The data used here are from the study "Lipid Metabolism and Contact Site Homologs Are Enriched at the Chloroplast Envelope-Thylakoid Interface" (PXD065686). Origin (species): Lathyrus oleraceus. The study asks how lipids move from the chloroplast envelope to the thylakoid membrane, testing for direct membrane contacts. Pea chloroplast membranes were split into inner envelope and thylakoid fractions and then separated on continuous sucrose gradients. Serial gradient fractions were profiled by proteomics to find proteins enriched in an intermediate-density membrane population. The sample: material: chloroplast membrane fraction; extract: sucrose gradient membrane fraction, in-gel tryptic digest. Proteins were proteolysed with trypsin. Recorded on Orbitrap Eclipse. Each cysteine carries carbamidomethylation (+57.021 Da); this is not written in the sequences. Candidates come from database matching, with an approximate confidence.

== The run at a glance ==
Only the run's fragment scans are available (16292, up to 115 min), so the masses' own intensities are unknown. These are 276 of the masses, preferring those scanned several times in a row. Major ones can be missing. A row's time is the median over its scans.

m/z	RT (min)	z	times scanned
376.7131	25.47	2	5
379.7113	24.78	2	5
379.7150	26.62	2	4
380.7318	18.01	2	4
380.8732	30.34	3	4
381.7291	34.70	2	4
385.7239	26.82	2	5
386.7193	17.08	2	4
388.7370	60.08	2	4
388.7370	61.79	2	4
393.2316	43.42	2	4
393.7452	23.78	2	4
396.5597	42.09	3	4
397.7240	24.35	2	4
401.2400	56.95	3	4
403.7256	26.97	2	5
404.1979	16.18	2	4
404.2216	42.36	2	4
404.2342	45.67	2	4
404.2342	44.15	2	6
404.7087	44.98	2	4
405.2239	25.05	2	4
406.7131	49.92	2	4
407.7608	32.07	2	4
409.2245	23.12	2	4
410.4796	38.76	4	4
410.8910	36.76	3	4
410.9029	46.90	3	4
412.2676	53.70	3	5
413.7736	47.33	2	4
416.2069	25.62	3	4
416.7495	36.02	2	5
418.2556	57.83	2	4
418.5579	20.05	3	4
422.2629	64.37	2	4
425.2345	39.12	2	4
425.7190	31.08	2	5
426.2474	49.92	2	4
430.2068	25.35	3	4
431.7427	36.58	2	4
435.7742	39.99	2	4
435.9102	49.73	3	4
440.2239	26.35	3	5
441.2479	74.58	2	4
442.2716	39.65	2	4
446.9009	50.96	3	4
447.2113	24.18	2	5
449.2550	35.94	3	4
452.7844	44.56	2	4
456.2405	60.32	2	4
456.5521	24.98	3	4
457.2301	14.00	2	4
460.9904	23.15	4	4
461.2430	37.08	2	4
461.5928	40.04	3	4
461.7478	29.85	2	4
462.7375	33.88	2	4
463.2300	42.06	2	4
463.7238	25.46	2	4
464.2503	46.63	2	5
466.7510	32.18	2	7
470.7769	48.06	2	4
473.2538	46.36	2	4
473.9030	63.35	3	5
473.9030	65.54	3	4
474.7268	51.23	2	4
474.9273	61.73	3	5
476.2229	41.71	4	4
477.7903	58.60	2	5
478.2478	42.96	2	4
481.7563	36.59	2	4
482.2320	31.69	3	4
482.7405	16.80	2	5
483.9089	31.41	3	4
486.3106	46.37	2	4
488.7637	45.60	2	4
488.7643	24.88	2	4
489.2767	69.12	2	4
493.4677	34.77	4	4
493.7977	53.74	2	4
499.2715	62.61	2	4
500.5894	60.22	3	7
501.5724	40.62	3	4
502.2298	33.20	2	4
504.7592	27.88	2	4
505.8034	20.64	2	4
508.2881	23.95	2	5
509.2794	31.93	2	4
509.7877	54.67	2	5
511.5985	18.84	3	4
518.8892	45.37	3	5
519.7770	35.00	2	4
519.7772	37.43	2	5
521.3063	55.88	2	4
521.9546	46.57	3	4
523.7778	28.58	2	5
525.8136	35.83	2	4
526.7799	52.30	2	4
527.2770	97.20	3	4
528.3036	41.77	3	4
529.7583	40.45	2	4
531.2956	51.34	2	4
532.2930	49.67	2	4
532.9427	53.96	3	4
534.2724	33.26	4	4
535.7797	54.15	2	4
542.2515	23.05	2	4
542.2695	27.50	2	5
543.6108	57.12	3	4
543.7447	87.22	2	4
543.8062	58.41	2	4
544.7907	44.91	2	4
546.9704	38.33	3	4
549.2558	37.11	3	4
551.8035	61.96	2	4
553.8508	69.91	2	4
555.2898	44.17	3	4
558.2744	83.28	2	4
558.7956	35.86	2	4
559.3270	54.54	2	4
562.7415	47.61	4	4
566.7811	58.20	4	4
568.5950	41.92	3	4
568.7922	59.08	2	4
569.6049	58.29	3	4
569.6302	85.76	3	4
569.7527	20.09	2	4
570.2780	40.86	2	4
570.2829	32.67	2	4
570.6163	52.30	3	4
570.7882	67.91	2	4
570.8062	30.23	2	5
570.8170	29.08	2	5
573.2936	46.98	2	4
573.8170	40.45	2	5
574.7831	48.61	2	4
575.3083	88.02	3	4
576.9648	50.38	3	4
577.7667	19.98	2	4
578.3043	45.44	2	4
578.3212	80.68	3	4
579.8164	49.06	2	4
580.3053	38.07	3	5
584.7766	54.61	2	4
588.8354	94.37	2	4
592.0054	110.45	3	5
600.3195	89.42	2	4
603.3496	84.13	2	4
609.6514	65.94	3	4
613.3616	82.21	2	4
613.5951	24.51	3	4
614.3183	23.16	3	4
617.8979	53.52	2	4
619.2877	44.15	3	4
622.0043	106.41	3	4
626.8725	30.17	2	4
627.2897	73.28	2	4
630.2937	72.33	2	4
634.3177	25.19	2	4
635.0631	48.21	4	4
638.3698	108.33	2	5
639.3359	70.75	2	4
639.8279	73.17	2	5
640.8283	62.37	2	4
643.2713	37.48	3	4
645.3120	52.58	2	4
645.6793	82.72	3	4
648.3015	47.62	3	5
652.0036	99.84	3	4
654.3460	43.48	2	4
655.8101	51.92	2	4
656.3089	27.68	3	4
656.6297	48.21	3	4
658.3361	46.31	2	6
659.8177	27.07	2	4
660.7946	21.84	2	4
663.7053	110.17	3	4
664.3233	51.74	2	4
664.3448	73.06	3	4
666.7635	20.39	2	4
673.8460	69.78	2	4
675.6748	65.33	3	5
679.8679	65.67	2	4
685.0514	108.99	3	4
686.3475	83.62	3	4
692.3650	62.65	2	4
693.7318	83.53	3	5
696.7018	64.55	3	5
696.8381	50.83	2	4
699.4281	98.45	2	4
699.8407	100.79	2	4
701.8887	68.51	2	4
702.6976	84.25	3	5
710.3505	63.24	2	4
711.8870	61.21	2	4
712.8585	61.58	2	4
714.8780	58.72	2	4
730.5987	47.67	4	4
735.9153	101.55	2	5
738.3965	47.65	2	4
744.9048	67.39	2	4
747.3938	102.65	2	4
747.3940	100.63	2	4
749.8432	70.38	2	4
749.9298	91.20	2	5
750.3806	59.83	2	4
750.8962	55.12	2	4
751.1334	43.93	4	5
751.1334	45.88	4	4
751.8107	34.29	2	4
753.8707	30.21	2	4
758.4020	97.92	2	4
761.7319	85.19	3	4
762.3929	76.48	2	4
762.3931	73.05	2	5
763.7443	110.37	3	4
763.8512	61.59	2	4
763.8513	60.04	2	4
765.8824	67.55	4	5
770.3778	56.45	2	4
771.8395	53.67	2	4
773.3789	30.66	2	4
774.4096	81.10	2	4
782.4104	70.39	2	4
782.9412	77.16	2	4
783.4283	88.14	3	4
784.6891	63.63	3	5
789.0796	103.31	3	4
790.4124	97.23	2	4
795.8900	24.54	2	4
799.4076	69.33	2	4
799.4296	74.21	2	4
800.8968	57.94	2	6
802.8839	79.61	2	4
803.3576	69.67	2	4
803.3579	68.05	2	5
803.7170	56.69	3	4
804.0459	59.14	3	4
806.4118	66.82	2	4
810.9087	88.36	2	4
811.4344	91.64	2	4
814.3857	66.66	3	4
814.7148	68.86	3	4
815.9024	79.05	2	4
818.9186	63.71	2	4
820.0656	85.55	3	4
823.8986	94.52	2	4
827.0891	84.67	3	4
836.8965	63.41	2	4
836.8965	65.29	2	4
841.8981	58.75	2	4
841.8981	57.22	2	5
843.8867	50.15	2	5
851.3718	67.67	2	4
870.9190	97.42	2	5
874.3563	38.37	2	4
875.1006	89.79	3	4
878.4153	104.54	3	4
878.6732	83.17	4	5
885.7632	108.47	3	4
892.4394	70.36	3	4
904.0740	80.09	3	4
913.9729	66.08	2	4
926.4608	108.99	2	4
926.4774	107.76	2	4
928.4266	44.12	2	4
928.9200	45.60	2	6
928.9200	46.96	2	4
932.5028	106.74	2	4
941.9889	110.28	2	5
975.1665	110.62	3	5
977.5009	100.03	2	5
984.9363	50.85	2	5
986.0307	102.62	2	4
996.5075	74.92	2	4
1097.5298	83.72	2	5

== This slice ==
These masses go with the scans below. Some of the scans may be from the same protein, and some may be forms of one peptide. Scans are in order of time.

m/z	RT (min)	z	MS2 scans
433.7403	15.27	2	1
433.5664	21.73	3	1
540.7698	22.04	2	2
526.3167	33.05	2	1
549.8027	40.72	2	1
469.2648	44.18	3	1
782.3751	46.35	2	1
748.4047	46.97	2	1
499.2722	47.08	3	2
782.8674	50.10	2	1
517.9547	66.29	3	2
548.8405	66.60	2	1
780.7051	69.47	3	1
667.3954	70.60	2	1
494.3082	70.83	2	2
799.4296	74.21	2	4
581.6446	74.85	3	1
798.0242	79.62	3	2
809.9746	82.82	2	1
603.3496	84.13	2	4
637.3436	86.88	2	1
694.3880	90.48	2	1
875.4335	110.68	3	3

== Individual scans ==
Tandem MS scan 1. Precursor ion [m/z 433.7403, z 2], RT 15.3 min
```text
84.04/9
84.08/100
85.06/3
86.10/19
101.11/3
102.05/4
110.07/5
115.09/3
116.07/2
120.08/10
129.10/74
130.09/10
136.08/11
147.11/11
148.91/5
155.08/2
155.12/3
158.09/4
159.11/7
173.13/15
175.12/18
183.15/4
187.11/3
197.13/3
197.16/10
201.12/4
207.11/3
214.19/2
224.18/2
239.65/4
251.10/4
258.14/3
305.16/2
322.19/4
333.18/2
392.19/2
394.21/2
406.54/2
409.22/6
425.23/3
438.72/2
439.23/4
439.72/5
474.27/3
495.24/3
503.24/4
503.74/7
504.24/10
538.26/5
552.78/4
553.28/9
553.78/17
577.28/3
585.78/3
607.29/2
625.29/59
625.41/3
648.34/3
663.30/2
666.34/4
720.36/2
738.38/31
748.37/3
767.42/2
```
Fragment annotation:
| m/z | ion |
|---|---|
| 175.12 | y1 +R |
| 322.19 | y2 +F |
| 409.22 | y3 +S |
| 538.26 | y4 +E |
| 625.29 | y5 +S |
| 738.38 | y6 +I |
| 158.09 | y1-NH3 |
| 305.16 | y2-NH3 |
| 392.19 | y3-NH3 |
| 224.18 | b2-H2O |
| 101.11 | a1 |
| 214.19 | a2 |
| 84.04 | immonium E-H2O |
| 84.08 | immonium K-NH3 |
| 86.10 | immonium L/I |
| 102.05 | immonium E |
| 120.08 | immonium F |
Candidates:
1. KISESFR, almost certain
Source protein: PsbP domain-containing protein 4 (KIW84_052493, A0A9D4WMT5)

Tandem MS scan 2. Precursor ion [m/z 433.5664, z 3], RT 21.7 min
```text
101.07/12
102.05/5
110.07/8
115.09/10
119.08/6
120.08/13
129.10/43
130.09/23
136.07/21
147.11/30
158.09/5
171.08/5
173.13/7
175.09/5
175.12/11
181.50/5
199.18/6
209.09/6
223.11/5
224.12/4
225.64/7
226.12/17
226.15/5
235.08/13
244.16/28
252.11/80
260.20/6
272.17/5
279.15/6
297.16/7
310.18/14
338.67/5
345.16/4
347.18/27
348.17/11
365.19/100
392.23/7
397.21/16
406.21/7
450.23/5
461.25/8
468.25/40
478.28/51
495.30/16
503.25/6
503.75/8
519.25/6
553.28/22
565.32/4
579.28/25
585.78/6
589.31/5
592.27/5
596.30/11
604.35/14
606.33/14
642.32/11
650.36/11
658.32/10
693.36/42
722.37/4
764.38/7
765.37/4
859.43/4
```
Fragment annotation:
| m/z | ion |
|---|---|
| 147.11 | y1 +K |
| 310.18 | y2 +Y |
| 397.21 | y3 +S |
| 468.25 | y4 +A |
| 596.30 | y5 +Q |
| 693.36 | y6 +P |
| 347.18 | y6²⁺ |
| 252.11 | b2 +NH |
| 365.19 | b3 +I |
| 478.28 | b4 +L |
| 606.33 | b5 +Q |
| 129.10 | y1-H2O |
| 130.09 | y1-NH3 |
| 450.23 | y4-H2O |
| 579.28 | y5-NH3 |
| 338.67 | y6-NH3²⁺ |
| 235.08 | b2-NH3 |
| 348.17 | b3-NH3 |
| 461.25 | b4-NH3 |
| 589.31 | b5-NH3 |
| 224.12 | a2 |
| 226.12 | int QP |
| 297.16 | int PQA |
| 101.07 | immonium Q |
| 110.07 | immonium H |
| 136.07 | immonium Y |
Candidates:
1. NHILQPQASYK, almost certain
Source protein: malate dehydrogenase (nemdh, O81609)

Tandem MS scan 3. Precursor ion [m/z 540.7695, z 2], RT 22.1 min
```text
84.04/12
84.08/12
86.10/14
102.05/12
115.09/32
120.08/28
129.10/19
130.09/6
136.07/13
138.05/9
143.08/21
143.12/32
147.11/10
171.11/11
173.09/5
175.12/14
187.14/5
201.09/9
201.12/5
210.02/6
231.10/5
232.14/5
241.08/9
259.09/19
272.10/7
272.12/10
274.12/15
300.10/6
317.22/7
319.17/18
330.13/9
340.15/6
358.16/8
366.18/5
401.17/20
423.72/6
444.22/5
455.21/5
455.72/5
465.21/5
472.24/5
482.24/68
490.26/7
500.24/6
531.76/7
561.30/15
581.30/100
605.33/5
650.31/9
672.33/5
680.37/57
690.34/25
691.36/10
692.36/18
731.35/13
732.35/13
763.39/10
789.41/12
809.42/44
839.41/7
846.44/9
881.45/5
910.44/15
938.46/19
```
Fragment annotation:
| m/z | ion |
|---|---|
| 175.12 | y1 +R |
| 232.14 | y2 +G |
| 319.17 | y3 +S |
| 482.24 | y4 +Y |
| 581.30 | y5 +V |
| 680.37 | y6 +V |
| 809.42 | y7 +E |
| 938.46 | y8 +E |
| 143.08 | b2 +AA |
| 272.12 | b3 +E |
| 401.17 | b4 +E |
| 500.24 | b5 +V |
| 465.21 | y4-NH3 |
| 115.09 | a2 |
| 472.24 | a5 |
| 173.09 | int AE-CO |
| 201.09 | int AE |
| 231.10 | int EE-CO |
| 241.08 | int EE-H2O |
| 259.09 | int EE |
| 330.13 | int AEE |
| 340.15 | int EEV-H2O |
| 358.16 | int EEV |
| 84.04 | immonium E-H2O |
| 102.05 | immonium E |
| 136.07 | immonium Y |
Candidates:
1. AAEEVVYSGR, almost certain
Source protein: ATP-dependent zinc metalloprotease FTSH 9 (KIW84_054568, A0A9D4WTE8)

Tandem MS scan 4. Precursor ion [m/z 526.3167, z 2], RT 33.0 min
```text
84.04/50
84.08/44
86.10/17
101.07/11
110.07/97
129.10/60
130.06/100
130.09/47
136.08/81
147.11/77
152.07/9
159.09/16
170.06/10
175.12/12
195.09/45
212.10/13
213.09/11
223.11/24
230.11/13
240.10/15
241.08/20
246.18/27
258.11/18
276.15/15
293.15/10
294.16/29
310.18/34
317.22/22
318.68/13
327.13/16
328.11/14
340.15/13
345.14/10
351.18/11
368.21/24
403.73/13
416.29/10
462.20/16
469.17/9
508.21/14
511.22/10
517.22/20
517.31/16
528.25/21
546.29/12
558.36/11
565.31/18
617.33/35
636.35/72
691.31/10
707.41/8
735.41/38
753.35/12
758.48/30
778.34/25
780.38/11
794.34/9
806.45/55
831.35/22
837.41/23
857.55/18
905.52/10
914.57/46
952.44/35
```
Fragment annotation:
| m/z | ion |
|---|---|
| 147.11 | y1 +K |
| 246.18 | y2 +V |
| 317.22 | y3 +A |
| 416.29 | y4 +V |
| 558.36 | y6 +AA |
| 758.48 | y8 +SI |
| 857.55 | y9 +V |
| 914.57 | y10 +G |
| 195.09 | b2 +HG |
| 294.16 | b3 +V |
| 565.31 | b6 +SIA |
| 636.35 | b7 +A |
| 318.68 | b7²⁺ |
| 735.41 | b8 +V |
| 368.21 | b8²⁺ |
| 806.45 | b9 +A |
| 403.73 | b9²⁺ |
| 905.52 | b10 +V |
| 129.10 | y1-H2O |
| 130.09 | y1-NH3 |
| 276.15 | b3-H2O |
| 517.31 | prec-H2O²⁺ |
| 84.08 | immonium K-NH3 |
| 86.10 | immonium L/I |
| 110.07 | immonium H |
Candidates:
1. HGVSIAAVAVK, almost certain
Source protein: NADP-dependent oxidoreductase domain-containing protein (KIW84_057180, A0A9D4X0A7)

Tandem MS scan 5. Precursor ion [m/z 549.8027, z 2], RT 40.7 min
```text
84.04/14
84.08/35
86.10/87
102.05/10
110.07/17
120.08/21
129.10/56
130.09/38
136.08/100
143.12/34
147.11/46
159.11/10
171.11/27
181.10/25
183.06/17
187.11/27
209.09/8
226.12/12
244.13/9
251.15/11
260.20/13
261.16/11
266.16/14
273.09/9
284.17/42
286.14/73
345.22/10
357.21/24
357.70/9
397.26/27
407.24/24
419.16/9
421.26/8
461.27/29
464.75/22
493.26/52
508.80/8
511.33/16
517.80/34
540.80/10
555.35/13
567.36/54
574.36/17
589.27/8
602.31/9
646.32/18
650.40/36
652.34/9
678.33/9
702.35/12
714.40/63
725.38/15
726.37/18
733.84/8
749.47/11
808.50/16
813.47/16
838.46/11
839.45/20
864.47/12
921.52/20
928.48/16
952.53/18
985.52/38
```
Fragment annotation:
| m/z | ion |
|---|---|
| 147.11 | y1 +K |
| 284.17 | y2 +H |
| 397.26 | y3 +L |
| 567.36 | y5 +GI |
| 714.40 | y6 +M[Oxidation] |
| 357.70 | y6²⁺ |
| 813.47 | y7 +V |
| 407.24 | y7²⁺ |
| 464.75 | y8²⁺ +D |
| 985.52 | y9 +G |
| 493.26 | y9²⁺ |
| 171.11 | b2 +LG |
| 286.14 | b3 +D |
| 589.27 | b6 +VM[Oxidation]G |
| 702.35 | b7 +I |
| 129.10 | y1-H2O |
| 130.09 | y1-NH3 |
| 266.16 | y2-H2O |
| 650.40 | y6-CH4SO |
| 749.47 | y7-CH4SO |
| 921.52 | y9-CH4SO |
| 143.12 | a2 |
| 517.80 | prec-CH4SO²⁺ |
| 540.80 | prec-H2O²⁺ |
| 251.15 | int LH |
| 419.16 | int GDVM[Oxidation] |
| 421.26 | int GILH |
| 84.08 | immonium K-NH3 |
| 86.10 | immonium L/I |
| 110.07 | immonium H |
Candidates:
1. LGDVM[Oxidation]GILHK, almost certain
Source protein: 60S ribosomal protein L19 (KIW84_025144, A0A9D4YIQ2)

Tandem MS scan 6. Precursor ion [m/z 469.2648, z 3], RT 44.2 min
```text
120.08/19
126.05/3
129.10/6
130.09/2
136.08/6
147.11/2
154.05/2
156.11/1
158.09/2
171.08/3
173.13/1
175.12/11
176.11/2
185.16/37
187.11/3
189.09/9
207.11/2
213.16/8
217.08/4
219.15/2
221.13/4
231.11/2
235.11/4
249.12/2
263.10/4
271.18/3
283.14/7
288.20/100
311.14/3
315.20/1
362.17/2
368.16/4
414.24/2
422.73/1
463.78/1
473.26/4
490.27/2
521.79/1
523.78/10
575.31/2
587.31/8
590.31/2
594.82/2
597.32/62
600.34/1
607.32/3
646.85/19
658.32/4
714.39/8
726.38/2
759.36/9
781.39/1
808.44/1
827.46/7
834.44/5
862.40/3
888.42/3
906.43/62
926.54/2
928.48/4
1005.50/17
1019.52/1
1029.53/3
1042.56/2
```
Fragment annotation:
| m/z | ion |
|---|---|
| 175.12 | y1 +R |
| 288.20 | y2 +I |
| 490.27 | y4 +SD |
| 587.31 | y5 +P |
| 422.73 | y7²⁺ +TR |
| 473.26 | y8²⁺ +T |
| 523.78 | y9²⁺ +T |
| 597.32 | y10²⁺ +F |
| 646.85 | y11²⁺ +V |
| 213.16 | b2 +IV |
| 158.09 | y1-NH3 |
| 271.18 | y2-NH3 |
| 928.48 | y8-NH3 |
| 1029.53 | y9-NH3 |
| 185.16 | a2 |
| 221.13 | int FT-CO |
| 231.11 | int FT-H2O |
| 249.12 | int FT |
| 120.08 | immonium F |
Candidates:
1. IVFTTTRPSDIR, almost certain
Source protein: ATP-dependent zinc metalloprotease FTSH 9 (KIW84_054568, A0A9D4WTE8)

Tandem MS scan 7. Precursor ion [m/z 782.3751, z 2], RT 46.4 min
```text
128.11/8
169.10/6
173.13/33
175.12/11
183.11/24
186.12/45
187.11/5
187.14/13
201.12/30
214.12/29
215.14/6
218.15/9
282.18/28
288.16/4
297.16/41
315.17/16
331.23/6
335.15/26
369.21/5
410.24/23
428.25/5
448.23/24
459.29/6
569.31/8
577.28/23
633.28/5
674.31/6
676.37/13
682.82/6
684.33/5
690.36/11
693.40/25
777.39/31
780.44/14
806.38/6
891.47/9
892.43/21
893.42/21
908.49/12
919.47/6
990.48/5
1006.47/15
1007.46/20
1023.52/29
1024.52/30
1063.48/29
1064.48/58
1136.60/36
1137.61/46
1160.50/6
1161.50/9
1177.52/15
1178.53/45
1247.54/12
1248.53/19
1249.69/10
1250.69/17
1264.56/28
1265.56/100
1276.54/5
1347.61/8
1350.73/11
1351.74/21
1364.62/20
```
Fragment annotation:
| m/z | ion |
|---|---|
| 175.12 | y1 +R |
| 335.15 | y2 +C |
| 448.23 | y3 +I |
| 577.28 | y4 +E |
| 690.36 | y5 +L |
| 777.39 | y6 +S |
| 1006.47 | y8 +ND |
| 1063.48 | y9 +G |
| 1177.52 | y10 +N |
| 1264.56 | y11 +S |
| 201.12 | b2 +VT |
| 1160.50 | y10-NH3 |
| 1247.54 | y11-NH3 |
| 183.11 | b2-H2O |
| 282.18 | b3-H2O |
| 369.21 | b4-H2O |
| 173.13 | a2 |
| 288.16 | int TVS |
| 1161.50 | y10-NH3+i |
Candidates:
1. VTVSNGNDSLEICR, almost certain
Source protein: NADP-dependent oxidoreductase domain-containing protein (KIW84_057180, A0A9D4X0A7)
Looks chimeric with: NVTILDQSPHQLAK (2+, m/z 782.43): b2 214.12, y2 218.15, b3 315.17, y3 331.23, b4 428.25, y4 459.29, y6 693.40, y7 780.44, y8 908.49, y9 1023.52, y10 1136.60, y11 1249.69, y12 1350.73

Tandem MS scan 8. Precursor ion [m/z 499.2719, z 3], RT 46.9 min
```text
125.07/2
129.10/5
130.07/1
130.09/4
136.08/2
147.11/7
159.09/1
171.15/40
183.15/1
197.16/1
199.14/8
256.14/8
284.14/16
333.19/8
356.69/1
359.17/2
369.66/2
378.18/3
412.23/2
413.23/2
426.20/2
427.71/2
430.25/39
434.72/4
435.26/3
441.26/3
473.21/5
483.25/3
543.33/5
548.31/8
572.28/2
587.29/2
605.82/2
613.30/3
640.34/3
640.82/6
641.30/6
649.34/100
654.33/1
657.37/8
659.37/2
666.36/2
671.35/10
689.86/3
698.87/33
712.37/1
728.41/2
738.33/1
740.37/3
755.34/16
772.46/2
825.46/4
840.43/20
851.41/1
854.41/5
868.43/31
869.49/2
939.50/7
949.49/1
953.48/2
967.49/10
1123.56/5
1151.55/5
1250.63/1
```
Fragment annotation:
| m/z | ion |
|---|---|
| 147.11 | y1 +K |
| 333.19 | y2 +W |
| 430.25 | y3 +P |
| 543.33 | y4 +L |
| 657.37 | y5 +N |
| 728.41 | y6 +A |
| 825.46 | y7 +P |
| 413.23 | y7²⁺ |
| 939.50 | y8 +N |
| 548.31 | y9²⁺ +R |
| 605.82 | y10²⁺ +D |
| 649.34 | y11²⁺ +S |
| 698.87 | y12²⁺ +V |
| 199.14 | b2 +VV |
| 671.35 | b6 |
| 953.48 | b9 +PAN |
| 129.10 | y1-H2O |
| 130.09 | y1-NH3 |
| 412.23 | y3-H2O |
| 640.82 | y11-NH3²⁺ |
| 689.86 | y12-H2O²⁺ |
| 171.15 | a2 |
| 256.14 | int PW-CO |
| 284.14 | int PW |
| 359.17 | int SDR |
| 473.21 | int SDRN |
| 159.09 | immonium W |
Candidates:
1. VVSDRNPANLPWK, almost certain
Source protein: Glyceraldehyde-3-phosphate dehydrogenase A, chloroplastic (GAPA, P12858)

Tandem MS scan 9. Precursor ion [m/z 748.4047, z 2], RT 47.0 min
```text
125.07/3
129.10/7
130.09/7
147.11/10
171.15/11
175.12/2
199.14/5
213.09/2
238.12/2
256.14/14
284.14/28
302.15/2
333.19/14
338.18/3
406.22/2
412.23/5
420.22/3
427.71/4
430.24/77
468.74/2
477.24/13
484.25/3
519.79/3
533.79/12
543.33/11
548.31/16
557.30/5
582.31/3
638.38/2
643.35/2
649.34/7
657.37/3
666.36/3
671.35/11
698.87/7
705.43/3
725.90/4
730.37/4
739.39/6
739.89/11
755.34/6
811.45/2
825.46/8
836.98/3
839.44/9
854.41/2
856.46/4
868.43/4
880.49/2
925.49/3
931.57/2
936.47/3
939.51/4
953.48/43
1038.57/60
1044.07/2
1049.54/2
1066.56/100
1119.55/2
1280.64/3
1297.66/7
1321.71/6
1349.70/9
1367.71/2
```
Same neutral mass as scan 8, at another charge and at about the same time. The peaks in common include scan 8's y3, y4, y5, y7, y8, y9²⁺, y11²⁺ and y12²⁺.
Fragment annotation:
| m/z | ion |
|---|---|
| 147.11 | y1 +K |
| 333.19 | y2 +W |
| 430.24 | y3 +P |
| 543.33 | y4 +L |
| 657.37 | y5 +N |
| 825.46 | y7 +PA |
| 939.51 | y8 +N |
| 548.31 | y9²⁺ +R |
| 1297.66 | y11 +SD |
| 649.34 | y11²⁺ |
| 698.87 | y12²⁺ +V |
| 199.14 | b2 +VV |
| 557.30 | b5 +SDR |
| 671.35 | b6 +N |
| 839.44 | b8 +PA |
| 420.22 | b8²⁺ |
| 953.48 | b9 +N |
| 477.24 | b9²⁺ |
| 1066.56 | b10 +L |
| 533.79 | b10²⁺ |
| 582.31 | b11²⁺ +P |
| 1349.70 | b12 +W |
| 129.10 | y1-H2O |
| 130.09 | y1-NH3 |
| 412.23 | y3-H2O |
| 1280.64 | y11-NH3 |
| 1049.54 | b10-NH3 |
| 171.15 | a2 |
| 643.35 | a6 |
| 811.45 | a8 |
| 925.49 | a9 |
| 1038.57 | a10 |
| 1321.71 | a12 |
| 739.39 | prec-H2O²⁺ |
| 739.89 | prec-NH3²⁺ |
| 256.14 | int PW-CO |
| 284.14 | int PW |
Candidates:
1. VVSDRNPANLPWK, almost certain
Source protein: Glyceraldehyde-3-phosphate dehydrogenase A, chloroplastic (GAPA, P12858)

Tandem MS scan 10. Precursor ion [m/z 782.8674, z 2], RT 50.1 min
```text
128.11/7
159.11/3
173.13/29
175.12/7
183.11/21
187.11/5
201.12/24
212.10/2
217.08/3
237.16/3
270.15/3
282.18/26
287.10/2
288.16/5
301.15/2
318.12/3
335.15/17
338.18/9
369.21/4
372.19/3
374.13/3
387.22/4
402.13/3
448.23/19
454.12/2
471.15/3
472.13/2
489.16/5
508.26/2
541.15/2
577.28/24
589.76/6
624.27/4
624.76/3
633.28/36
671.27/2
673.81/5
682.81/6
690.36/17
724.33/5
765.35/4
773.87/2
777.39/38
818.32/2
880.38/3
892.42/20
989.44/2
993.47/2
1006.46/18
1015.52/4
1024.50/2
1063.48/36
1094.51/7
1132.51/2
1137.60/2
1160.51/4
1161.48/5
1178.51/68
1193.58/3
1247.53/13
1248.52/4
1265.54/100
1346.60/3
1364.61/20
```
Against scan 7, this peptide measures about 0.98 Da heavier. Shared peaks include that scan's y1, y2, y3, y4, y5, y6, y8 and y9. Shifted by that mass: scan 7's y10 to 1178.51, y11 to 1265.54.
Fragment annotation:
| m/z | ion |
|---|---|
| 175.12 | y1 +R |
| 335.15 | y2 +C |
| 448.23 | y3 +I |
| 577.28 | y4 +E |
| 690.36 | y5 +L |
| 777.39 | y6 +S |
| 892.42 | y7 +D |
| 1006.46 | y8 +N |
| 1063.48 | y9 +G |
| 1178.51 | y10 +N[Deamidated] |
| 589.76 | y10²⁺ |
| 1265.54 | y11 +S |
| 633.28 | y11²⁺ |
| 1364.61 | y12 +V |
| 682.81 | y12²⁺ |
| 201.12 | b2 +VT |
| 387.22 | b4 +VS |
| 318.12 | y2-NH3 |
| 989.44 | y8-NH3 |
| 1160.51 | y10-H2O |
| 1161.48 | y10-NH3 |
| 1247.53 | y11-H2O |
| 1248.52 | y11-NH3 |
| 624.27 | y11-H2O²⁺ |
| 624.76 | y11-NH3²⁺ |
| 1346.60 | y12-H2O |
| 673.81 | y12-H2O²⁺ |
| 724.33 | y13-H2O²⁺ |
| 183.11 | b2-H2O |
| 282.18 | b3-H2O |
| 369.21 | b4-H2O |
| 173.13 | a2 |
| 773.87 | prec-H2O²⁺ |
| 159.11 | int VS-CO |
| 187.11 | int VS |
| 270.15 | int TVS-H2O |
| 287.10 | int N[Deamidated]GN |
| 288.16 | int TVS |
| 374.13 | int SN[Deamidated]GN |
| 402.13 | int N[Deamidated]GND |
Candidates:
1. VTVSN[Deamidated]GNDSLEICR, almost certain
Source protein: NADP-dependent oxidoreductase domain-containing protein (KIW84_057180, A0A9D4X0A7)

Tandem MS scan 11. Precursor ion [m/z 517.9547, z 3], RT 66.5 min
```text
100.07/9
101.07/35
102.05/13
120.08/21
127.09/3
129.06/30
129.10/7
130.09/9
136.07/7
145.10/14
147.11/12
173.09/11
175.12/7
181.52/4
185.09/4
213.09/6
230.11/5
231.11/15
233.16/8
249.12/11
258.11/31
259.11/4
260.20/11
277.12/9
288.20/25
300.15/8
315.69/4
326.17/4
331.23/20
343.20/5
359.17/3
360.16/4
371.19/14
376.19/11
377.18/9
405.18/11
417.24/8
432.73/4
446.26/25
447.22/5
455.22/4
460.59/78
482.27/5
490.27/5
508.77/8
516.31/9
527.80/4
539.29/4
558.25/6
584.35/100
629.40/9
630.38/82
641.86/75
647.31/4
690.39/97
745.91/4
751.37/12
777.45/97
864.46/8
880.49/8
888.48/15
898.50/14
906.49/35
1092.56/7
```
Fragment annotation:
| m/z | ion |
|---|---|
| 175.12 | y1 +R |
| 288.20 | y2 +I |
| 417.24 | y3 +E |
| 516.31 | y4 +V |
| 629.40 | y5 +I |
| 898.50 | y8 +PGD |
| 527.80 | y9²⁺ +R |
| 584.35 | y10²⁺ +I |
| 641.86 | y11²⁺ +D |
| 690.39 | y12²⁺ +P |
| 460.59 | y12³⁺ |
| 173.09 | b2 +AT |
| 880.49 | y8-H2O |
| 145.10 | a2 |
| 482.27 | int PDIR |
| 102.05 | immonium E |
Candidates:
1. ATPDIRPGDIVEIR, almost certain
Source protein: 60S ribosomal protein L19 (KIW84_025144, A0A9D4YIQ2)
Looks chimeric with: GAEFIADALK (2+, m/z 517.78): b2 129.06, y1 147.11, b3 258.11, y2 260.20, y3 331.23, b4 405.18, y4 446.26, y6 630.38, y7 777.45, y8 906.49

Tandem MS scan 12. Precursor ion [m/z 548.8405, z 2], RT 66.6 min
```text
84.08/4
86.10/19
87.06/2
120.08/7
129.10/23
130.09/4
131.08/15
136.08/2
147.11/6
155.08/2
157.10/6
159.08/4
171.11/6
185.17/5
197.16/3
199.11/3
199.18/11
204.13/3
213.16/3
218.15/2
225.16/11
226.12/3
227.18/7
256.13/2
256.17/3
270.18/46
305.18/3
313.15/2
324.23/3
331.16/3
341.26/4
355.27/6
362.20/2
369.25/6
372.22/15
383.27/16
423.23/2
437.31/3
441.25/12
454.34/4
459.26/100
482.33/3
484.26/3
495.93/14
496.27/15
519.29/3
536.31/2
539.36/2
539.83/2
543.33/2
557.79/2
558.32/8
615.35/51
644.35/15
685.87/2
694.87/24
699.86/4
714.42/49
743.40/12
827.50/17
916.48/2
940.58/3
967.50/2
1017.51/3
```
Fragment annotation:
| m/z | ion |
|---|---|
| 147.11 | y1 +K |
| 204.13 | y2 +G |
| 305.18 | y3 +T |
| 362.20 | y4 +G |
| 459.26 | y5 +P |
| 558.32 | y6 +V |
| 615.35 | y7 +G |
| 714.42 | y8 +V |
| 827.50 | y9 +L |
| 940.58 | y10 +L |
| 157.10 | b2 +GV |
| 270.18 | b3 +L |
| 383.27 | b4 +L |
| 482.33 | b5 +V |
| 539.36 | b6 +G |
| 130.09 | y1-NH3 |
| 441.25 | y5-H2O |
| 129.10 | a2 |
| 355.27 | a4 |
| 454.34 | a5 |
| 539.83 | prec-H2O²⁺ |
| 131.08 | int GT-CO |
| 155.08 | int PG |
| 159.08 | int GT |
| 185.17 | int VL-CO |
| 199.18 | int LL-CO |
| 213.16 | int VL |
| 227.18 | int LL |
| 256.13 | int PGT |
| 256.17 | int VGV |
| 313.15 | int PGTG |
| 369.25 | int LVGV |
| 84.08 | immonium K-NH3 |
| 86.10 | immonium L/I |
Candidates:
1. GVLLVGVPGTGK, almost certain
Source protein: ATP-dependent zinc metalloprotease FTSH 9 (KIW84_054568, A0A9D4WTE8)

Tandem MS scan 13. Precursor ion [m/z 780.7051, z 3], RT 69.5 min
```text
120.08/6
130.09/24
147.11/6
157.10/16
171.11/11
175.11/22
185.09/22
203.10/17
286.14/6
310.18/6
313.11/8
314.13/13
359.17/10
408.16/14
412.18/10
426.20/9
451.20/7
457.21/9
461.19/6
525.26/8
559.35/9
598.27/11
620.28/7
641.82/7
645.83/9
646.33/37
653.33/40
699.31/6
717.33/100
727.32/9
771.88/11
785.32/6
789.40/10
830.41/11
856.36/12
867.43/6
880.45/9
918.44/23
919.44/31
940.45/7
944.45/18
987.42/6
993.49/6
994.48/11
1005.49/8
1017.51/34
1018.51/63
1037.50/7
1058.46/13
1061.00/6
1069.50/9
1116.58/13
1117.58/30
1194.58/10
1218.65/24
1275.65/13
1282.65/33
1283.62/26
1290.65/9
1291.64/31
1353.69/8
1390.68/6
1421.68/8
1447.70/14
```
Fragment annotation:
| m/z | ion |
|---|---|
| 147.11 | y1 +K |
| 310.18 | y2 +Y |
| 457.21 | y3 +M[Oxidation] |
| 620.28 | y4 +Y |
| 717.33 | y5 +P |
| 359.17 | y5²⁺ |
| 830.41 | y6 +I |
| 944.45 | y7 +N |
| 1282.65 | y11 |
| 641.82 | y11²⁺ |
| 1353.69 | y12 +A |
| 940.45 | y17²⁺ |
| 1069.50 | y19²⁺ +EE |
| 203.10 | b2 +TT |
| 461.19 | b4 +EE |
| 987.42 | b9 |
| 1058.46 | b10 +A |
| 130.09 | y1-NH3 |
| 653.33 | y5-CH4SO |
| 880.45 | y7-CH4SO |
| 1218.65 | y11-CH4SO |
| 1037.50 | y19-CH4SO²⁺ |
| 1061.00 | y19-NH3²⁺ |
| 185.09 | b2-H2O |
| 314.13 | b3-H2O |
| 175.11 | a2 |
| 408.16 | int PYM[Oxidation] |
| 120.08 | immonium F |
Candidates:
1. TTEEFNAGHAPGAINIPYM[Oxidation]YK, almost certain
Source protein: Rhodanese domain-containing protein (KIW84_024407, A0A9D4YGF7)

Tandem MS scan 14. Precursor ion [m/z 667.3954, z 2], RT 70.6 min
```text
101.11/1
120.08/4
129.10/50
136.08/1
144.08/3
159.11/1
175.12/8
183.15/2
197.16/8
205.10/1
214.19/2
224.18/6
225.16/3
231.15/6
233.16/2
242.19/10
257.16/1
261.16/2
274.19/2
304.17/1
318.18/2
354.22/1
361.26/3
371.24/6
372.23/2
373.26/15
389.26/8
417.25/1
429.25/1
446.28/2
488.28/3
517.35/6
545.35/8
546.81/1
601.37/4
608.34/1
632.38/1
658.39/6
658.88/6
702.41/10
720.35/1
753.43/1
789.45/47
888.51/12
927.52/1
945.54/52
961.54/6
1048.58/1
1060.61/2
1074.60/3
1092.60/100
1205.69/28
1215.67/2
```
Fragment annotation:
| m/z | ion |
|---|---|
| 175.12 | y1 +R |
| 274.19 | y2 +V |
| 373.26 | y3 +V |
| 488.28 | y4 +D |
| 601.37 | y5 +L |
| 702.41 | y6 +T |
| 789.45 | y7 +S |
| 888.51 | y8 +V |
| 945.54 | y9 +G |
| 1092.60 | y10 +F |
| 546.81 | y10²⁺ |
| 1205.69 | y11 +L |
| 242.19 | b2 +KL |
| 389.26 | b3 +F |
| 446.28 | b4 +G |
| 545.35 | b5 +V |
| 632.38 | b6 +S |
| 961.54 | b9 +TLD |
| 1060.61 | b10 +V |
| 257.16 | y2-NH3 |
| 927.52 | y9-H2O |
| 1074.60 | y10-H2O |
| 224.18 | b2-H2O |
| 225.16 | b2-NH3 |
| 371.24 | b3-H2O |
| 372.23 | b3-NH3 |
| 429.25 | b4-NH3 |
| 101.11 | a1 |
| 214.19 | a2 |
| 361.26 | a3 |
| 517.35 | a5 |
| 658.39 | prec-H2O²⁺ |
| 658.88 | prec-NH3²⁺ |
| 205.10 | int FG |
| 233.16 | int LF-CO |
| 261.16 | int LF |
| 304.17 | int FGV |
| 318.18 | int LFG |
| 417.25 | int LFGV |
| 120.08 | immonium F |
Candidates:
1. KLFGVSTLDVVR, almost certain
Source protein: malate dehydrogenase (nemdh, O81609)

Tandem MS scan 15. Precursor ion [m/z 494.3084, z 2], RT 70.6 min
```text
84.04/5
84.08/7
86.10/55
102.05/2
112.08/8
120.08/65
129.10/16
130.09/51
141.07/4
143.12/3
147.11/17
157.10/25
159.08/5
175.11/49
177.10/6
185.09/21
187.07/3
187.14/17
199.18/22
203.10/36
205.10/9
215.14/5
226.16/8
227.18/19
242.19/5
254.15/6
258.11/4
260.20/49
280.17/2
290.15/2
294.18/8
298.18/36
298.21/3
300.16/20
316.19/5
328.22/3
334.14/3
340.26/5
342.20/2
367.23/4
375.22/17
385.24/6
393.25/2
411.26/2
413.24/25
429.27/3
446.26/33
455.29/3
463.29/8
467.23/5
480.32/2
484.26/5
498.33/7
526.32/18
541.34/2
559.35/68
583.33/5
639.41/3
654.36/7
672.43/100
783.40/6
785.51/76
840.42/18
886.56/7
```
Fragment annotation:
| m/z | ion |
|---|---|
| 147.11 | y1 +K |
| 260.20 | y2 +L |
| 375.22 | y3 +D |
| 446.26 | y4 +A |
| 559.35 | y5 +L |
| 672.43 | y6 +L |
| 785.51 | y7 +I |
| 886.56 | y8 +T |
| 203.10 | b2 +TT |
| 316.19 | b3 +I |
| 429.27 | b4 +L |
| 129.10 | y1-H2O |
| 130.09 | y1-NH3 |
| 242.19 | y2-H2O |
| 541.34 | y5-H2O |
| 185.09 | b2-H2O |
| 298.18 | b3-H2O |
| 411.26 | b4-H2O |
| 175.11 | a2 |
| 159.08 | int AD-CO |
| 187.07 | int AD |
| 187.14 | int TI-CO |
| 199.18 | int IL-CO |
| 215.14 | int TI |
| 227.18 | int IL |
| 298.21 | int LLA |
| 300.16 | int LAD |
| 328.22 | int TIL |
| 340.26 | int ILL |
| 413.24 | int LLAD |
| 84.08 | immonium K-NH3 |
| 86.10 | immonium L/I |
Candidates:
1. TTILLADLK, almost certain
Source protein: Uncharacterized protein (KIW84_054967, A0A9D5AJ66)

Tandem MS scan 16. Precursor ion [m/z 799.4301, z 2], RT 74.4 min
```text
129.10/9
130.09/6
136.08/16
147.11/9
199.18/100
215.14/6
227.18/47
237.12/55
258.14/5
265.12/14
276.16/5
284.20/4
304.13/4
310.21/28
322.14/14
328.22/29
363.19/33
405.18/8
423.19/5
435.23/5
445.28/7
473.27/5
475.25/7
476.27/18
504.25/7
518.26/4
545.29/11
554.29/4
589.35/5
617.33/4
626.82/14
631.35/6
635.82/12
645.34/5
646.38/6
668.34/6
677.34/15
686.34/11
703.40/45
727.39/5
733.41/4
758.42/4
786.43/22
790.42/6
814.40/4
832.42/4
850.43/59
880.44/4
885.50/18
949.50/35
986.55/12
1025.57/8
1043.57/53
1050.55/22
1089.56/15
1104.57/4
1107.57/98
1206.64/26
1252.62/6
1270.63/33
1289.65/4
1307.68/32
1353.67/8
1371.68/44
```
Fragment annotation:
| m/z | ion |
|---|---|
| 147.11 | y1 +K |
| 276.16 | y2 +E |
| 363.19 | y3 +S |
| 476.27 | y4 +L |
| 589.35 | y5 +L |
| 646.38 | y6 +G |
| 703.40 | y7 +G |
| 850.43 | y8 +M[Oxidation] |
| 949.50 | y9 +V |
| 475.25 | y9²⁺ |
| 1050.55 | y10 +T |
| 1107.57 | y11 +G |
| 554.29 | y11²⁺ |
| 1270.63 | y12 +Y |
| 635.82 | y12²⁺ |
| 1371.68 | y13 +T |
| 686.34 | y13²⁺ |
| 227.18 | b2 +LI |
| 328.22 | b3 +T |
| 129.10 | y1-H2O |
| 130.09 | y1-NH3 |
| 258.14 | y2-H2O |
| 786.43 | y8-CH4SO |
| 832.42 | y8-H2O |
| 885.50 | y9-CH4SO |
| 986.55 | y10-CH4SO |
| 1043.57 | y11-CH4SO |
| 1089.56 | y11-H2O |
| 545.29 | y11-H2O²⁺ |
| 1206.64 | y12-CH4SO |
| 1252.62 | y12-H2O |
| 626.82 | y12-H2O²⁺ |
| 1307.68 | y13-CH4SO |
| 1353.67 | y13-H2O |
| 677.34 | y13-H2O²⁺ |
| 310.21 | b3-H2O |
| 473.27 | b4-H2O |
| 631.35 | b6-H2O |
| 1104.57 | b11-H2O |
| 199.18 | a2 |
| 790.42 | prec-H2O²⁺ |
| 215.14 | int IT |
| 237.12 | int TY-CO |
| 265.12 | int TY |
| 284.20 | int GLL |
| 304.13 | int TYG-H2O |
| 322.14 | int TYG |
| 405.18 | int GTVM[Oxidation] |
| 423.19 | int TYGT |
| 435.23 | int ITYG |
| 136.08 | immonium Y |
Candidates:
1. LITYGTVM[Oxidation]GGLLSEK, almost certain
Source protein: NADP-dependent oxidoreductase domain-containing protein (KIW84_057180, A0A9D4X0A7)

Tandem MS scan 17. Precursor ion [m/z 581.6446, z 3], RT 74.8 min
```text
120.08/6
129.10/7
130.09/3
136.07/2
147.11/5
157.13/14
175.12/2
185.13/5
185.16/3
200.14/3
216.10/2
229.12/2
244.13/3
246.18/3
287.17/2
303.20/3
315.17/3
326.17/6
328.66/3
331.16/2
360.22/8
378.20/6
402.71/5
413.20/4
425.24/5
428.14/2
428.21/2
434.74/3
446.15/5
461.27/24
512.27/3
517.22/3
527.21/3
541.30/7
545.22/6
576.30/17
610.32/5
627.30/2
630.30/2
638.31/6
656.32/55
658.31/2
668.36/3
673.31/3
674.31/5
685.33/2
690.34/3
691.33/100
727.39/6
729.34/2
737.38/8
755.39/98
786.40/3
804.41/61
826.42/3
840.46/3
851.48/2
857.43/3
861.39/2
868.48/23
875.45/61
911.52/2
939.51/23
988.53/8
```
Fragment annotation:
| m/z | ion |
|---|---|
| 147.11 | y1 +K |
| 246.18 | y2 +V |
| 303.20 | y3 +G |
| 360.22 | y4 +G |
| 461.27 | y5 +T |
| 576.30 | y6 +D |
| 691.33 | y7 +N[Deamidated] |
| 804.41 | y8 +I |
| 402.71 | y8²⁺ |
| 875.45 | y9 +A |
| 988.53 | y10 +I |
| 244.13 | b2 +KD |
| 331.16 | b3 +S |
| 428.21 | b4 +P |
| 541.30 | b5 +L |
| 656.32 | b6 +D |
| 328.66 | b6²⁺ |
| 755.39 | b7 +V |
| 378.20 | b7²⁺ |
| 868.48 | b8 +I |
| 434.74 | b8²⁺ |
| 939.51 | b9 +A |
| 129.10 | y1-H2O |
| 130.09 | y1-NH3 |
| 673.31 | y7-H2O |
| 786.40 | y8-H2O |
| 857.43 | y9-H2O |
| 638.31 | b6-H2O |
| 737.38 | b7-H2O |
| 911.52 | a9 |
| 157.13 | int IA-CO |
| 185.13 | int IA |
| 216.10 | int TGG |
| 229.12 | int LD |
| 315.17 | int TGGV |
| 326.17 | int PLD |
| 413.20 | int DSPL |
| 425.24 | int PLDV |
Candidates:
1. KDSPLDVIAIN[Deamidated]DTGGVK, almost certain
Source protein: Glyceraldehyde-3-phosphate dehydrogenase A, chloroplastic (GAPA, P12858)

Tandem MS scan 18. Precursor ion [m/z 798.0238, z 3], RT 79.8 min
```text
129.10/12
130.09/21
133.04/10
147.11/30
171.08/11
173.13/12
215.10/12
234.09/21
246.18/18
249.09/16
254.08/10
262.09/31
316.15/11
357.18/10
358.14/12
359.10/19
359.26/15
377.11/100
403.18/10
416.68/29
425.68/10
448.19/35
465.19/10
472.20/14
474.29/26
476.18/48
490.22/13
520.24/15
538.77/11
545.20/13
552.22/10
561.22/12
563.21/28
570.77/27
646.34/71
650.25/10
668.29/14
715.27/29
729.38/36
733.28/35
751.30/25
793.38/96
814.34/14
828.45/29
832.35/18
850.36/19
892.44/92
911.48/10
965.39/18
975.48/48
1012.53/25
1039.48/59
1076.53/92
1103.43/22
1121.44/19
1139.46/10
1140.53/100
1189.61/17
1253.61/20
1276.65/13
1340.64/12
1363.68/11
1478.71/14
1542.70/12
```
Fragment annotation:
| m/z | ion |
|---|---|
| 147.11 | y1 +K |
| 246.18 | y2 +V |
| 359.26 | y3 +L |
| 474.29 | y4 +D |
| 646.34 | y6 +GD |
| 793.38 | y7 +M[Oxidation] |
| 892.44 | y8 +V |
| 1039.48 | y9 +M[Oxidation] |
| 520.24 | y9²⁺ |
| 1140.53 | y10 +T |
| 570.77 | y10²⁺ |
| 1253.61 | y11 +L |
| 1340.64 | y12 +S |
| 1542.70 | y14 +DS |
| 262.09 | b2 +CT |
| 377.11 | b3 +D |
| 476.18 | b4 +V |
| 563.21 | b5 +S |
| 751.30 | b7 +ST |
| 850.36 | b8 +V |
| 965.39 | b9 +D |
| 1139.46 | b11 +SS |
| 129.10 | y1-H2O |
| 130.09 | y1-NH3 |
| 729.38 | y7-CH4SO |
| 828.45 | y8-CH4SO |
| 975.48 | y9-CH4SO |
| 1076.53 | y10-CH4SO |
| 538.77 | y10-CH4SO²⁺ |
| 1189.61 | y11-CH4SO |
| 1276.65 | y12-CH4SO |
| 1363.68 | y13-CH4SO |
| 1478.71 | y14-CH4SO |
| 359.10 | b3-H2O |
| 545.20 | b5-H2O |
| 733.28 | b7-H2O |
| 832.35 | b8-H2O |
| 1121.44 | b11-H2O |
| 133.04 | a1 |
| 234.09 | a2 |
| 448.19 | a4 |
| 215.10 | int DV |
| 249.09 | int TM[Oxidation] |
| 316.15 | int TDV |
| 403.18 | int TDVS |
Candidates:
1. CTDVSSTVDSSLTM[Oxidation]VM[Oxidation]GDDLVK, almost certain
Source protein: Glyceraldehyde-3-phosphate dehydrogenase A, chloroplastic (GAPA, P12858)

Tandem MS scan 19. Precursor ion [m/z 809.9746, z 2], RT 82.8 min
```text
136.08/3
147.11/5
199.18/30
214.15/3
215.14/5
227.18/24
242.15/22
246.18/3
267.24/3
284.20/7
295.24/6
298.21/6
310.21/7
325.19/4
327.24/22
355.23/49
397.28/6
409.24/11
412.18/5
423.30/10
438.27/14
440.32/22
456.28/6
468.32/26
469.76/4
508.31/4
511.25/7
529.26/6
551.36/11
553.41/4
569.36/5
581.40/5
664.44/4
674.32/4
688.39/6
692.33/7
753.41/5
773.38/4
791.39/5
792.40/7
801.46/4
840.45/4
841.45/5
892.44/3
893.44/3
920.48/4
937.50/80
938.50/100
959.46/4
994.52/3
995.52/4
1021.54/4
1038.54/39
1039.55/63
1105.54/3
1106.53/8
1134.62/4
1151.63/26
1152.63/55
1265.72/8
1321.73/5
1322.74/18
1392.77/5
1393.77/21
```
Fragment annotation:
| m/z | ion |
|---|---|
| 147.11 | y1 +K |
| 246.18 | y2 +V |
| 409.24 | y3 +Y |
| 508.31 | y4 +V |
| 753.41 | y7 +SGT |
| 840.45 | y8 +S |
| 937.50 | y9 +P |
| 1038.54 | y10 +T |
| 1151.63 | y11 +L |
| 1321.73 | y13 +GL |
| 1392.77 | y14 +A |
| 227.18 | b2 +IL |
| 298.21 | b3 +A |
| 355.23 | b4 +G |
| 468.32 | b5 +L |
| 581.40 | b6 +L |
| 664.44 | b7-H2O |
| 199.18 | a2 |
| 327.24 | a4 |
| 440.32 | a5 |
| 553.41 | a6 |
| 801.46 | prec-NH3²⁺ |
| 215.14 | int LT |
| 242.15 | int LAG |
| 284.20 | int GLL |
| 529.26 | int PSSGTV |
| 136.08 | immonium Y |
Candidates:
1. ILAGLLTPSSGTVYVK, almost certain
Source protein: ABC transporter I member 10 (KIW84_052005, A0A9D4WQY7)

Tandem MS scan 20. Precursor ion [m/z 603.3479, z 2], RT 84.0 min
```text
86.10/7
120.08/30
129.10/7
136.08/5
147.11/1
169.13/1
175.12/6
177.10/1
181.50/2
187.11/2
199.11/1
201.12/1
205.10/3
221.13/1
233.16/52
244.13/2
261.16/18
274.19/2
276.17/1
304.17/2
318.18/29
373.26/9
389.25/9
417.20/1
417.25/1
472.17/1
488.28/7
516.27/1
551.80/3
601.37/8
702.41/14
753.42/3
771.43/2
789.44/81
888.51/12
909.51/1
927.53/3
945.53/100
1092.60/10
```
Relative to scan 14, the neutral mass is about 128.10 Da lighter. Shared peaks include that scan's y3, y4, y5, y6, y7, y8, y9 and y10. Moved by the same mass: that scan's b3 to 261.16 (b2 here), b4 to 318.18 (b3 here), b5 to 417.25 (b4 here).
Fragment annotation:
| m/z | ion |
|---|---|
| 175.12 | y1 +R |
| 274.19 | y2 +V |
| 373.26 | y3 +V |
| 488.28 | y4 +D |
| 601.37 | y5 +L |
| 702.41 | y6 +T |
| 789.44 | y7 +S |
| 888.51 | y8 +V |
| 945.53 | y9 +G |
| 1092.60 | y10 +F |
| 261.16 | b2 +LF |
| 318.18 | b3 +G |
| 417.25 | b4 +V |
| 771.43 | y7-H2O |
| 927.53 | y9-H2O |
| 233.16 | a2 |
| 389.25 | a4 |
| 177.10 | int FG-CO |
| 187.11 | int VS |
| 205.10 | int FG |
| 244.13 | int GVS |
| 304.17 | int FGV |
| 417.20 | int STLD |
| 86.10 | immonium L/I |
| 120.08 | immonium F |
Candidates:
1. LFGVSTLDVVR, almost certain
Source protein: malate dehydrogenase (nemdh, O81609)

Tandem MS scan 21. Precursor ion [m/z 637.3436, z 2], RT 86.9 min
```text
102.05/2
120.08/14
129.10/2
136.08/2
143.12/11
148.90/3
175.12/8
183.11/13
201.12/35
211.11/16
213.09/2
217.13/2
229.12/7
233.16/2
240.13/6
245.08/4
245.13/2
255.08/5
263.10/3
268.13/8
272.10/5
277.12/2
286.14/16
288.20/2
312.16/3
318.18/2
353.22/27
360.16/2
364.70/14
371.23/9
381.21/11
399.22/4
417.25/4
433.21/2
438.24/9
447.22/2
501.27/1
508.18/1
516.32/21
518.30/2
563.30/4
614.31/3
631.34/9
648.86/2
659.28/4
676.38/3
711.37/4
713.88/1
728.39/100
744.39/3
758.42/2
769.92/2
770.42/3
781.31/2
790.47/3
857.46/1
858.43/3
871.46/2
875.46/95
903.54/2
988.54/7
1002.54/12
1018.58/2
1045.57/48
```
Fragment annotation:
| m/z | ion |
|---|---|
| 175.12 | y1 +R |
| 417.25 | y3 +LE |
| 516.32 | y4 +V |
| 631.34 | y5 +D |
| 728.39 | y6 +P |
| 364.70 | y6²⁺ |
| 875.46 | y7 +F |
| 438.24 | y7²⁺ |
| 988.54 | y8 +I |
| 1045.57 | y9 +G |
| 229.12 | b2 +EV |
| 286.14 | b3 +G |
| 399.22 | b4 +I |
| 614.31 | y5-NH3 |
| 711.37 | y6-NH3 |
| 858.43 | y7-NH3 |
| 211.11 | b2-H2O |
| 268.13 | b3-H2O |
| 381.21 | b4-H2O |
| 102.05 | a1 |
| 201.12 | a2 |
| 371.23 | a4 |
| 213.09 | int PD |
| 217.13 | int FP-CO |
| 245.13 | int FP |
| 312.16 | int PDV |
| 318.18 | int GIF |
| 360.16 | int FPD |
| 120.08 | immonium F |
Candidates:
1. EVGIFPDVLER, almost certain
Source protein: Cyclin delta-3 (KIW84_031350, A0A9D4XSV8)

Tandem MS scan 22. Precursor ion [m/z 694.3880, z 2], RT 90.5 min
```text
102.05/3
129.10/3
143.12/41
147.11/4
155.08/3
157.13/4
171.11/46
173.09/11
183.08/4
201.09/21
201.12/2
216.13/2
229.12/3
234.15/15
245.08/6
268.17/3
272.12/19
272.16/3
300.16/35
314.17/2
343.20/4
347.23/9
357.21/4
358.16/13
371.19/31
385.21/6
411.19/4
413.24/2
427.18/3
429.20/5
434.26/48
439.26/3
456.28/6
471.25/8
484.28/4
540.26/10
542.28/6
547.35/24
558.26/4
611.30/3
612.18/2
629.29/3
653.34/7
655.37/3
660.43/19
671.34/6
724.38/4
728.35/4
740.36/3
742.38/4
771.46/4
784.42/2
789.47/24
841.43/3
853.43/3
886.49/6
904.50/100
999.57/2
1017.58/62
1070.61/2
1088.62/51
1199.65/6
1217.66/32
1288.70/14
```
Fragment annotation:
| m/z | ion |
|---|---|
| 147.11 | y1 +K |
| 234.15 | y2 +S |
| 347.23 | y3 +L |
| 434.26 | y4 +S |
| 547.35 | y5 +I |
| 660.43 | y6 +L |
| 789.47 | y7 +E |
| 904.50 | y8 +D |
| 1017.58 | y9 +I |
| 1088.62 | y10 +A |
| 1217.66 | y11 +E |
| 1288.70 | y12 +A |
| 171.11 | b2 +VA |
| 300.16 | b3 +E |
| 371.19 | b4 +A |
| 484.28 | b5 +I |
| 728.35 | b7 +DE |
| 841.43 | b8 +L |
| 129.10 | y1-H2O |
| 216.13 | y2-H2O |
| 771.46 | y7-H2O |
| 886.49 | y8-H2O |
| 999.57 | y9-H2O |
| 1070.61 | y10-H2O |
| 1199.65 | y11-H2O |
| 143.12 | a2 |
| 272.16 | a3 |
| 343.20 | a4 |
| 456.28 | a5 |
| 173.09 | int AE-CO |
| 183.08 | int AE-H2O |
| 201.09 | int AE |
| 201.12 | int IS |
| 229.12 | int ID |
| 245.08 | int DE |
| 272.12 | int AEA |
| 314.17 | int EAI |
| 358.16 | int IDE |
| 385.21 | int AEAI |
| 429.20 | int EAID |
| 471.25 | int IDEL |
| 102.05 | immonium E |
Candidates:
1. VAEAIDELISLSK, almost certain
Source protein: Plastid-lipid-associated protein 12 (KIW84_066462, A0A9D5A8M4)

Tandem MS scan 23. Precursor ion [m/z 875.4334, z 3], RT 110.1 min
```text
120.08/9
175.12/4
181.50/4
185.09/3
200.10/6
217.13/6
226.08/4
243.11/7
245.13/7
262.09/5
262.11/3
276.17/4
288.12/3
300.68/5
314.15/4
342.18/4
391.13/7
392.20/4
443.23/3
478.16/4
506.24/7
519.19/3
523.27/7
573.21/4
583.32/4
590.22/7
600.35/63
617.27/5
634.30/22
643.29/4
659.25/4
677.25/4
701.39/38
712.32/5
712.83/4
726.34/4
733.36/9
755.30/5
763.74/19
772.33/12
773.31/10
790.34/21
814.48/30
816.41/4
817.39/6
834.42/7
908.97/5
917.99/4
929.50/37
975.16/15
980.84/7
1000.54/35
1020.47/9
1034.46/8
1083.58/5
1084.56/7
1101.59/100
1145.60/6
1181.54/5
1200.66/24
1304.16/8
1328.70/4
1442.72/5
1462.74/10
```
Fragment annotation: nothing assigned
Candidates: unknown
Part of the spectrum fits: AQNM[Oxidation]ESLPFFNQVTADLTPLNTR (3+, m/z 875.10): y1 175.12, b2 200.10, y2 276.17, b3 314.15, y5 600.35, y6 701.39, b7 790.34, y7 814.48, y8 929.50, y9 1000.54, b9 1034.46, y10 1101.59, y11 1200.66

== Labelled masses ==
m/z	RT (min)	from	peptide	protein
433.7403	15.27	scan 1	KISESFR	PsbP domain-containing protein 4 (A0A9D4WMT5)
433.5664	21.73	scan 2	NHILQPQASYK	nemdh
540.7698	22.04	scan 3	AAEEVVYSGR	ATP-dependent zinc metalloprotease FTSH 9 (A0A9D4WTE8)
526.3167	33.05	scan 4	HGVSIAAVAVK	NADP-dependent oxidoreductase domain-containing protein (A0A9D4X0A7)
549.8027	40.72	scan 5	LGDVM[Oxidation]GILHK	60S ribosomal protein L19 (A0A9D4YIQ2)
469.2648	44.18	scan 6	IVFTTTRPSDIR	ATP-dependent zinc metalloprotease FTSH 9 (A0A9D4WTE8)
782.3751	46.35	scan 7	VTVSNGNDSLEICR	NADP-dependent oxidoreductase domain-containing protein (A0A9D4X0A7)
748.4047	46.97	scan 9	VVSDRNPANLPWK	GAPA
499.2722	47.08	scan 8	VVSDRNPANLPWK	GAPA
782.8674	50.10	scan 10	VTVSN[Deamidated]GNDSLEICR	NADP-dependent oxidoreductase domain-containing protein (A0A9D4X0A7)
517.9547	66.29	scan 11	ATPDIRPGDIVEIR	60S ribosomal protein L19 (A0A9D4YIQ2)
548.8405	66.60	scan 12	GVLLVGVPGTGK	ATP-dependent zinc metalloprotease FTSH 9 (A0A9D4WTE8)
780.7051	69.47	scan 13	TTEEFNAGHAPGAINIPYM[Oxidation]YK	Rhodanese domain-containing protein (A0A9D4YGF7)
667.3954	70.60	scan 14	KLFGVSTLDVVR	nemdh
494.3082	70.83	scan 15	TTILLADLK	Uncharacterized protein (A0A9D5AJ66)
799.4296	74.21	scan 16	LITYGTVM[Oxidation]GGLLSEK	NADP-dependent oxidoreductase domain-containing protein (A0A9D4X0A7)
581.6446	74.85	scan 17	KDSPLDVIAIN[Deamidated]DTGGVK	GAPA
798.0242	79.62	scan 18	CTDVSSTVDSSLTM[Oxidation]VM[Oxidation]GDDLVK	GAPA
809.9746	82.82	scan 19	ILAGLLTPSSGTVYVK	ABC transporter I member 10 (A0A9D4WQY7)
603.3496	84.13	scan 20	LFGVSTLDVVR	nemdh
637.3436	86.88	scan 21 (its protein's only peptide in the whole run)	EVGIFPDVLER	Cyclin delta-3 (A0A9D4XSV8) (rests on one peptide)
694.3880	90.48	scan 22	VAEAIDELISLSK	Plastid-lipid-associated protein 12 (A0A9D5A8M4)
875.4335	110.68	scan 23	unlabelled	-

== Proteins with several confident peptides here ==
- Scans 2, 14 and 20: 3 peptides of malate dehydrogenase (nemdh, O81609). These scans cover residues 71-81 and 220-231 of its 398 residues.
- Scans 3, 6 and 12: 3 peptides of ATP-dependent zinc metalloprotease FTSH 9 (KIW84_054568, A0A9D4WTE8). These scans cover residues 226-237, 346-357 and 642-651 of its 802 residues.
- Scans 4, 7, 10 and 16: 3 peptides of NADP-dependent oxidoreductase domain-containing protein (KIW84_057180, A0A9D4X0A7). These scans cover residues 53-66, 250-264 and 314-324 of its 390 residues.
- Scans 5 and 11: 2 peptides of 60S ribosomal protein L19 (KIW84_025144, A0A9D4YIQ2). These scans cover residues 106-115 and 126-139 of its 220 residues.
- Scans 8, 9, 17 and 18: 3 peptides of Glyceraldehyde-3-phosphate dehydrogenase A, chloroplastic (GAPA, P12858). These scans cover residues 93-109, 145-157 and 357-378 of its 405 residues.